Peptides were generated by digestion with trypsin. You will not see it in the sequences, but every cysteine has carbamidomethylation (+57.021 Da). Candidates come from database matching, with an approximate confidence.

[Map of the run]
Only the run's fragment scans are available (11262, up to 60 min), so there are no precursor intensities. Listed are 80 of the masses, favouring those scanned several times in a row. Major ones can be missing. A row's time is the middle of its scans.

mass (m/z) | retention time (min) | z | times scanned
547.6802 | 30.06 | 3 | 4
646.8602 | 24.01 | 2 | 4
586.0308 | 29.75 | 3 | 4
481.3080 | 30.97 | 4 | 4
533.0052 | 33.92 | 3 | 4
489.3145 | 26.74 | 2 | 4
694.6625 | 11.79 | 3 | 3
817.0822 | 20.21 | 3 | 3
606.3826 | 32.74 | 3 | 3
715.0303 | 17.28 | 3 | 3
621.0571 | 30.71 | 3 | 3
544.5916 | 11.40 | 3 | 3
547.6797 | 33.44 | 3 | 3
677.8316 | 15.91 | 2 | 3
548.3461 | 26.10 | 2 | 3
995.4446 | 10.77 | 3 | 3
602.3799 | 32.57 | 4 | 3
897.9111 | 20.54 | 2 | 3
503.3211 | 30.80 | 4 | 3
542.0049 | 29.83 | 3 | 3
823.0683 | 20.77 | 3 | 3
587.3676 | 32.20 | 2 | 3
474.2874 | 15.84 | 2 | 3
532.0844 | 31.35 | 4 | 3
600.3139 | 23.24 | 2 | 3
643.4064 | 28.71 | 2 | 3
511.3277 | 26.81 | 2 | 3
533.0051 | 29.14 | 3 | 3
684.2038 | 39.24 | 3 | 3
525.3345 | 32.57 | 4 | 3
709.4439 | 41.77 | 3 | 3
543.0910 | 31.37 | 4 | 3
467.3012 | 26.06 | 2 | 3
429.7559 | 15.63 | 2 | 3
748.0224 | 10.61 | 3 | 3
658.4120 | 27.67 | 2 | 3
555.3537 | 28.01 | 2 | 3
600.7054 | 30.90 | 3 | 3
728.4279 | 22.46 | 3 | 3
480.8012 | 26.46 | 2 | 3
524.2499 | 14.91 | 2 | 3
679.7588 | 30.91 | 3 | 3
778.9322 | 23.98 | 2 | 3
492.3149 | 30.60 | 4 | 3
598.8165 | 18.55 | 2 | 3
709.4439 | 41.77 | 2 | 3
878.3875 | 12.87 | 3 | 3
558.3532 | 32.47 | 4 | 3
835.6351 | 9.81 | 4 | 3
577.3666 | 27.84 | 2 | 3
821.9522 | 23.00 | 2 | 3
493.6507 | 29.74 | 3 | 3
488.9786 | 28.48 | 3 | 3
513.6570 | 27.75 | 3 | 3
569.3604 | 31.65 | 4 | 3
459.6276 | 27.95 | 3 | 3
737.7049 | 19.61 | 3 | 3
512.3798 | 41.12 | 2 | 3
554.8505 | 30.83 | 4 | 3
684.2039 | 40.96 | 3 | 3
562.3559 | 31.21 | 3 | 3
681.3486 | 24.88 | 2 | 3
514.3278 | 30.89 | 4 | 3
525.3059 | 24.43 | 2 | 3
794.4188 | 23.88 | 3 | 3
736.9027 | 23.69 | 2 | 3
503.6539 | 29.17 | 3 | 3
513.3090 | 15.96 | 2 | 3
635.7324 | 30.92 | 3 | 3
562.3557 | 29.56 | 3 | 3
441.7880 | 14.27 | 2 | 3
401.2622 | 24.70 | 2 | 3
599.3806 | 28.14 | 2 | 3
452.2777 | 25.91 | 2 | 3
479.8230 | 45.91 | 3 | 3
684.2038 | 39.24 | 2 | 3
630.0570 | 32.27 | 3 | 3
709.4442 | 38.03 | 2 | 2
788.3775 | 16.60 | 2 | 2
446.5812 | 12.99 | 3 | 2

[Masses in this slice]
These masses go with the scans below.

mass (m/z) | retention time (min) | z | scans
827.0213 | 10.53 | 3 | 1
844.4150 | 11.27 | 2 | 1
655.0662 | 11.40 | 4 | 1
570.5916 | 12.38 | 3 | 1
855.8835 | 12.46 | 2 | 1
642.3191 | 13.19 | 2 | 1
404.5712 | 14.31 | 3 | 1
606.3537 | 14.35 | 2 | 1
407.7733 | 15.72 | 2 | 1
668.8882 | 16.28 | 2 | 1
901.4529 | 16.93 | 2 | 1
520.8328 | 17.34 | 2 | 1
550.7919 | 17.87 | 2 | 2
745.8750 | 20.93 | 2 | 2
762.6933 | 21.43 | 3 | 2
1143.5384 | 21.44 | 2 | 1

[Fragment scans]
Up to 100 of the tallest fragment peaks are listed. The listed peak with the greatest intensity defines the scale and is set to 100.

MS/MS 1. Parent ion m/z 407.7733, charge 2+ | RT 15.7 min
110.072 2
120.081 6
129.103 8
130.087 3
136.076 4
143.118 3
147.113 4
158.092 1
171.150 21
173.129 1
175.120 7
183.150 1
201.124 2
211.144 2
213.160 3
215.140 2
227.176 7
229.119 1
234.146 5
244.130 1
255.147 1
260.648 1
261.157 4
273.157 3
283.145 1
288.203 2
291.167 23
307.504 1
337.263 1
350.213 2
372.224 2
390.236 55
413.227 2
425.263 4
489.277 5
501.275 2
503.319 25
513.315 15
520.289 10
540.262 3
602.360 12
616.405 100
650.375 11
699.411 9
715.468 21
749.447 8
Peak annotations: 129.10 = y1-H2O, 130.09 = y1-NH3, 147.11 = y1, 171.15 = a2, 213.16 = int VL, 227.18 = int LI, 234.15 = y2, 244.13 = int VGS, 273.16 = y3-H2O, 291.17 = y3, 372.22 = y4-H2O, 390.24 = y4, 503.32 = y5, 616.41 = y6, 715.47 = y7
Proposed peptides:
1. VVLIVGSK: high

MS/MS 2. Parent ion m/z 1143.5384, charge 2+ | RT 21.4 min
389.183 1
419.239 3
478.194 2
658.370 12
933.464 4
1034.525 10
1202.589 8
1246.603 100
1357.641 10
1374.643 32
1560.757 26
Peak annotations: 419.24 = y3, 478.19 = b5, 658.37 = y6, 933.46 = y9, 1034.53 = y10, 1246.60 = y12, 1357.64 = y13-NH3, 1374.64 = y13, 1560.76 = y15
Proposed peptides:
1. SAGDFTFSVQPDTSSTPAAPFR: fairly high

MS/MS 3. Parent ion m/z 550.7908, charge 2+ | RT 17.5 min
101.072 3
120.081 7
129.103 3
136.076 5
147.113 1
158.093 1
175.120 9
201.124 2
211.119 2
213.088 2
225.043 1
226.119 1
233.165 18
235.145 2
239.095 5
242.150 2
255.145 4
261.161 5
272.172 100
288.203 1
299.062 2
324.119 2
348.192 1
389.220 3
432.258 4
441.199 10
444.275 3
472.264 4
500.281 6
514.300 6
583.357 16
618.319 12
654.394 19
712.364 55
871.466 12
Peak annotations: 101.07 = Imm-Q, 120.08 = Imm-F, 158.09 = y1-NH3, 175.12 = y1, 213.09 = int PD, 226.12 = int QP, 233.17 = a2, 242.15 = int LQ, 255.15 = y2-NH3, 261.16 = b2, 272.17 = y2, 389.22 = b3, 441.20 = int PDLD, 500.28 = y4, 712.36 = y6
Proposed peptides:
1. FLQPDLDPR: high

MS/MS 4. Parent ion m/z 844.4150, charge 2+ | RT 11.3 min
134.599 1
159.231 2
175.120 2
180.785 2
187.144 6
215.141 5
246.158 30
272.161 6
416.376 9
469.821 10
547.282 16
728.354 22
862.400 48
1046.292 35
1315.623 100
Peak annotations: 175.12 = y1, 187.14 = a2, 215.14 = b2, 246.16 = y2, 272.16 = b3, 547.28 = y5, 728.35 = y14-H2O++, 862.40 = y8, 1315.62 = y12
Proposed peptides:
1. TLGTPNKNEADSVDAR: fairly high

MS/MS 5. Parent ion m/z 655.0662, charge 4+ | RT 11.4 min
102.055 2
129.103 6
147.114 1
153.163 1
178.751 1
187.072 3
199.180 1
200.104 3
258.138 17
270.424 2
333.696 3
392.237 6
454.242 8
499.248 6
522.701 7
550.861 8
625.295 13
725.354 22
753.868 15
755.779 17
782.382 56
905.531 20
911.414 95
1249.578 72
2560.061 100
Peak annotations: 102.06 = Imm-E, 129.10 = y1-H2O, 147.11 = y1, 187.07 = int GE, 200.10 = int AQ, 454.24 = b4, 625.30 = y11++, 725.35 = b7, 753.87 = y14++, 782.38 = b8, 911.41 = b9, 1249.58 = y11
Proposed peptides:
1. RPAEAEAGEAQASVSGENEEKTVEK selected as M+1: fairly high

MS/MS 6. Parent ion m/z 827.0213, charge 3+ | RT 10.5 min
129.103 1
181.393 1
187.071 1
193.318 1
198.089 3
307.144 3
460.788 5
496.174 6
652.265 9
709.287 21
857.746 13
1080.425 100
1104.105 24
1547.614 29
Peak annotations: 129.10 = y1-H2O, 187.07 = int GE, 198.09 = b3-H2O, 307.14 = y2, 652.27 = y5, 709.29 = y6, 1080.43 = y10
Proposed peptides:
1. ASGEEGADSKPAEAVGGQEGSEECK: low

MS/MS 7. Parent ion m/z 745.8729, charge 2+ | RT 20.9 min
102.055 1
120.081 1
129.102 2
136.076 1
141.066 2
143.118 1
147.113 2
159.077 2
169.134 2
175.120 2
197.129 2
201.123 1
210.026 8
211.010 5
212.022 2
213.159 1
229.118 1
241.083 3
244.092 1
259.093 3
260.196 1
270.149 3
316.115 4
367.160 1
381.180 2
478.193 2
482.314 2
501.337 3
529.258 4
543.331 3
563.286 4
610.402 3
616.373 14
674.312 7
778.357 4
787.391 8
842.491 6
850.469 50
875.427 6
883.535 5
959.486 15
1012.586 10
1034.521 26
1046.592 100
Peak annotations: 102.06 = Imm-E, 120.08 = Imm-F, 129.10 = y1-H2O, 147.11 = y1, 159.08 = a2, 169.13 = int PV-CO, 197.13 = int PV, 241.08 = int EE-H2O, 244.09 = int DQ, 259.09 = int EE, 260.20 = y2, 316.12 = b3, 478.19 = int SFDQ, 501.34 = y4, 616.37 = y5, 674.31 = int PVSFDQ, 850.47 = y7, 1046.59 = y9
Proposed peptides:
1. GEEEPVSFDQILK: high

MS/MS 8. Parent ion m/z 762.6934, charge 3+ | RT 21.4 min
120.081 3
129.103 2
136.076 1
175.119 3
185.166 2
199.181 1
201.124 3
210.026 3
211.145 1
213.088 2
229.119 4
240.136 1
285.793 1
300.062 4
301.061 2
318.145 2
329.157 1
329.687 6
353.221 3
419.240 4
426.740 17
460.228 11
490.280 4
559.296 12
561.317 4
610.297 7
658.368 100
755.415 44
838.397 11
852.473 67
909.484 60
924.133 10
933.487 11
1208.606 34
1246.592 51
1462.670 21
Same neutral mass as scan 2, at another charge and at about the same time. Recurring here: that scan's y3, y6 and y12.
Peak annotations: 120.08 = Imm-F, 175.12 = y1, 240.14 = int PAA, 329.69 = y6++, 419.24 = y3, 490.28 = y4, 561.32 = y5, 658.37 = y6, 933.49 = y9, 1246.59 = y12
Proposed peptides:
1. SAGDFTFSVQPDTSSTPAAPFR: fairly high

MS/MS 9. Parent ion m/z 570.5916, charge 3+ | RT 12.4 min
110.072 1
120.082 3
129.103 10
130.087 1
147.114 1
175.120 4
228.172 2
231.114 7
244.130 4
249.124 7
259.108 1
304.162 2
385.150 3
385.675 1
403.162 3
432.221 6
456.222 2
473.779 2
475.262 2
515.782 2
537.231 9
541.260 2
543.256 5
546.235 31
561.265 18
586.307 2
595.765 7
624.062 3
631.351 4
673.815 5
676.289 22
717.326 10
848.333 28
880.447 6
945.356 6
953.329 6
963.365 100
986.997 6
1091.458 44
Peak annotations: 120.08 = Imm-F, 175.12 = y1, 228.17 = int VK, 244.13 = int KD, 249.12 = a2, 259.11 = b2-H2O, 304.16 = y2, 403.16 = b4-H2O, 432.22 = y3, 537.23 = y9-H2O++, 543.26 = y4-H2O, 546.24 = y9++, 561.27 = y4, 595.77 = y10++, 673.82 = y12++, 676.29 = y5, 717.33 = y13++, 848.33 = y7, 945.36 = y8-H2O, 963.37 = y8, 1091.46 = y9
Proposed peptides:
1. EFSGVVKDGDDEQER: high

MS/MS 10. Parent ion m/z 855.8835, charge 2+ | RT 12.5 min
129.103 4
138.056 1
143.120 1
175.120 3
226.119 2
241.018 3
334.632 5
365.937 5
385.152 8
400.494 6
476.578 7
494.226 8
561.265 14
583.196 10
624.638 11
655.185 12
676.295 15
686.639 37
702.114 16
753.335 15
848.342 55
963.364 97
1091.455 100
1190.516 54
Peak annotations: 175.12 = y1, 561.27 = y4, 676.30 = y5, 848.34 = y7, 963.36 = y8, 1091.46 = y9, 1190.52 = y10
Proposed peptides:
1. EFSGVVKDGDDEQER selected as M+1: high

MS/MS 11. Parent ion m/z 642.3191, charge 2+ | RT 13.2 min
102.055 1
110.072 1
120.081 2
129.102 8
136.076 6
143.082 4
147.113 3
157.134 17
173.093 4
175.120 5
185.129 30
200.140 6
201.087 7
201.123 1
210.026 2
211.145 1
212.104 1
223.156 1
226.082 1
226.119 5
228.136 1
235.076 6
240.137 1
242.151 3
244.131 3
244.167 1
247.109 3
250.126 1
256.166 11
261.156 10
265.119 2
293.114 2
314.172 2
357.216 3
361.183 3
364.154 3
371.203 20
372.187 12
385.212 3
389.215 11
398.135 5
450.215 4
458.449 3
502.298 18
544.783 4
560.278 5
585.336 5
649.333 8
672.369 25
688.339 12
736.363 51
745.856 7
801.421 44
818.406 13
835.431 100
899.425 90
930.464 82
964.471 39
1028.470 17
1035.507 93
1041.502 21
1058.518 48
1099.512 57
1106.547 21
Peak annotations: 102.06 = Imm-E, 129.10 = y1-H2O, 136.08 = Imm-Y, 147.11 = y1, 157.13 = a2, 185.13 = b2, 244.13 = y2-NH3, 256.17 = b3, 261.16 = y2, 357.22 = a4, 364.15 = int AEY, 371.20 = y3-H2O, 372.19 = y3-NH3, 385.21 = b4, 389.22 = y3, 398.14 = int YSM[Oxidation], 450.22 = y7++, 502.30 = y4, 585.34 = y5-CH4SO, 649.33 = y5, 672.37 = y6-CH4SO, 736.36 = y6, 835.43 = y7-CH4SO, 899.43 = y7, 964.47 = y8-CH4SO, 1028.47 = y8, 1035.51 = y9-CH4SO, 1099.51 = y9, 1106.55 = y10-CH4SO
Proposed peptides:
1. LAAEYSM[Oxidation]IQNK: high

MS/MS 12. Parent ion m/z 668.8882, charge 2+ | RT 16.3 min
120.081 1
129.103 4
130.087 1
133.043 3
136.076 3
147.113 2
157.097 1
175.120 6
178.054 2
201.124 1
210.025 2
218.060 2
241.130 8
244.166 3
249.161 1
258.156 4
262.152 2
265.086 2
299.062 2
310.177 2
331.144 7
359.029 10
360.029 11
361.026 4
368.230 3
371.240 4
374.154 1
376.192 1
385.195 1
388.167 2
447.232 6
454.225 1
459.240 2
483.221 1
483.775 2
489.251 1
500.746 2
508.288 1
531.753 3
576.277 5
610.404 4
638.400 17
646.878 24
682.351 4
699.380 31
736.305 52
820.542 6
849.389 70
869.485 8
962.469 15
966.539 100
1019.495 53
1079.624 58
Peak annotations: 175.12 = y1, 241.13 = b2-NH3, 258.16 = b2, 368.23 = b7++, 371.24 = b3, 483.78 = y9++, 508.29 = b5-NH3, 610.40 = a6, 638.40 = b6, 682.35 = y6-NH3, 699.38 = y6, 869.49 = y8, 966.54 = y9, 1079.62 = y10
Proposed peptides:
1. TRLPGLPIANER: high

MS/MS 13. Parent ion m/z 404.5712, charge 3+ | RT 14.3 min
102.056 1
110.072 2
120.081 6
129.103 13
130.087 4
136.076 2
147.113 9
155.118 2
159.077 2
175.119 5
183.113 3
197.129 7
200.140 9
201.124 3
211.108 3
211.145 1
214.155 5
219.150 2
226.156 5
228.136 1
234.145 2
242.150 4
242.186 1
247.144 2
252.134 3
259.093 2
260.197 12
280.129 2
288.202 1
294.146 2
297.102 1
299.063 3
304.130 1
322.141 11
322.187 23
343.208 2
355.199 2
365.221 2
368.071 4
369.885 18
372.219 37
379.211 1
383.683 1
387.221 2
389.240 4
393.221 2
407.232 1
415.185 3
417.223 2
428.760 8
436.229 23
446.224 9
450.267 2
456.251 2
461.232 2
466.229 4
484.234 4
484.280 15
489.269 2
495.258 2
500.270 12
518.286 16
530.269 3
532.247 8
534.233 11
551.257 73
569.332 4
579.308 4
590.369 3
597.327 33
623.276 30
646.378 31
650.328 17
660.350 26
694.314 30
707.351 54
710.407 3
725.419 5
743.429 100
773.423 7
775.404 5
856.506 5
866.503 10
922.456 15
Peak annotations: 102.06 = Imm-E, 129.10 = y1-H2O, 130.09 = y1-NH3, 147.11 = y1, 200.14 = a2, 211.11 = b2-NH3, 228.14 = b2, 242.19 = y2-H2O, 260.20 = y2, 355.20 = int PKE, 372.22 = y6++, 389.24 = y3, 428.76 = y7++, 484.28 = y8-NH3++, 500.27 = y4-H2O, 518.29 = y4, 597.33 = int PKEEI, 646.38 = y5, 725.42 = y6-H2O, 743.43 = y6, 856.51 = y7
Proposed peptides:
1. NIQLPKEEIK: high

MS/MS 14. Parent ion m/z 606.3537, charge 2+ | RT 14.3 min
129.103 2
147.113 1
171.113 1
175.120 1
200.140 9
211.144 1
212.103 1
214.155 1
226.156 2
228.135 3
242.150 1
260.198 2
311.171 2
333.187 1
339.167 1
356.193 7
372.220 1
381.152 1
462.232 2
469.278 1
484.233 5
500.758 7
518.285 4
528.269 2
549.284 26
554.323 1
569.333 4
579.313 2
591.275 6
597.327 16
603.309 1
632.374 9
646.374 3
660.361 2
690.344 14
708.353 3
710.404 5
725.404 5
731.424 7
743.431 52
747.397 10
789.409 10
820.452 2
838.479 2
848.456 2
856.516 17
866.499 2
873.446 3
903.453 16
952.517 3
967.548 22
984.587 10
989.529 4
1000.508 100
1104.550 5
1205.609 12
Same neutral mass as scan 13, at another charge and at about the same time. The peaks in common include that scan's b2, y1, y2, y4, y5, y6, y6++ and y7.
Peak annotations: 129.10 = y1-H2O, 147.11 = y1, 200.14 = a2, 228.14 = b2, 260.20 = y2, 339.17 = b3-NH3, 356.19 = b3, 372.22 = y6++, 469.28 = b4, 518.29 = y4, 597.33 = int PKEEI, 646.37 = y5, 743.43 = y6, 856.52 = y7, 952.52 = b8, 967.55 = y8-NH3
Proposed peptides:
1. NIQLPKEEIK: high
Further peaks fit a co-eluting peptide: LPPNVVEESAR, charge 2, m/z 605.82; its peaks: 175.12 = y1, 211.14 = b2, 333.19 = y3, 462.23 = y4, 591.28 = y5, 690.34 = y6, 789.41 = y7, 903.45 = y8, 1000.51 = y9

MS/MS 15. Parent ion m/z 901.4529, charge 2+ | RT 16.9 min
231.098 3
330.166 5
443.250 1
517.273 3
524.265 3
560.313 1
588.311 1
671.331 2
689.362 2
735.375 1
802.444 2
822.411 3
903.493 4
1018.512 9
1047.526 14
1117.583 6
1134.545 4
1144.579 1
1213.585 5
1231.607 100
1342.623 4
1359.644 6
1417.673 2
Peak annotations: 231.10 = b2, 330.17 = b3, 443.25 = b4, 517.27 = y5, 524.27 = y11++, 588.31 = y6, 671.33 = y14-H2O++, 735.38 = y7, 822.41 = y8, 1047.53 = y11, 1134.55 = y12, 1231.61 = y13
Proposed peptides:
1. TEVLQPSPGASFAPASSR: fairly high

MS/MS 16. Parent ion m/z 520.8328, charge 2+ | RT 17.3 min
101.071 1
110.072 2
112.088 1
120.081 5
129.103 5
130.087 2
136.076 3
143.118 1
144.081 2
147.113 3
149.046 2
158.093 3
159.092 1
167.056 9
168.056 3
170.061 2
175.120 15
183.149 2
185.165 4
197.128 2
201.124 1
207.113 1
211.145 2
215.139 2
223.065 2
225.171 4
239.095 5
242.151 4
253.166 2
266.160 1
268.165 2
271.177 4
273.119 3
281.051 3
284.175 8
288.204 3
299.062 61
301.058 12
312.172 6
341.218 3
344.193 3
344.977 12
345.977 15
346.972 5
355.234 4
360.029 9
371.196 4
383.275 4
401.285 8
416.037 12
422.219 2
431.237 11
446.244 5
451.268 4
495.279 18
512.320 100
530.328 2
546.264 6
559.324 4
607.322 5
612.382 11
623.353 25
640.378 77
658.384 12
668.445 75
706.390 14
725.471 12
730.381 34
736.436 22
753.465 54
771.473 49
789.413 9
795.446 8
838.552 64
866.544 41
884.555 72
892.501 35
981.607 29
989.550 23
Peak annotations: 101.07 = Imm-Q, 112.09 = Imm-R-NH3, 158.09 = y1-NH3, 175.12 = y1, 242.15 = int LQ, 253.17 = b2-NH3, 271.18 = y2-NH3, 288.20 = y2, 355.23 = int LLQ, 383.28 = b3, 401.29 = y3, 512.32 = p-NH3++, 530.33 = y4, 612.38 = a5, 623.35 = b5-NH3, 640.38 = b5, 658.38 = y5, 725.47 = a6, 736.44 = b6-NH3, 753.47 = b6, 771.47 = y6, 838.55 = a7, 866.54 = b7, 884.56 = y7
Proposed peptides:
1. RLLQELLR: high

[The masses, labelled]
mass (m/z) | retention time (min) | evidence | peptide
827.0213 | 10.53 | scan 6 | ASGEEGADSKPAEAVGGQEGSEECK (uncertain)
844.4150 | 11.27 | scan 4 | TLGTPNKNEADSVDAR
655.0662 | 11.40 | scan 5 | RPAEAEAGEAQASVSGENEEKTVEK selected as M+1
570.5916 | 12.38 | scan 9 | EFSGVVKDGDDEQER
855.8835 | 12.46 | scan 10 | EFSGVVKDGDDEQER selected as M+1
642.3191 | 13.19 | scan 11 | LAAEYSM[Oxidation]IQNK
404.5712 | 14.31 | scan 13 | NIQLPKEEIK
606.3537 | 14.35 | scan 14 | NIQLPKEEIK
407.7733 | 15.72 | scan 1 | VVLIVGSK
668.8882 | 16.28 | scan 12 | TRLPGLPIANER
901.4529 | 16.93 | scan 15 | TEVLQPSPGASFAPASSR
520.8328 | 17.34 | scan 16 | RLLQELLR
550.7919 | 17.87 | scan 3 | FLQPDLDPR
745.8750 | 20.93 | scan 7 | GEEEPVSFDQILK
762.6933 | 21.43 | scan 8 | SAGDFTFSVQPDTSSTPAAPFR
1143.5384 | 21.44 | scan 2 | SAGDFTFSVQPDTSSTPAAPFR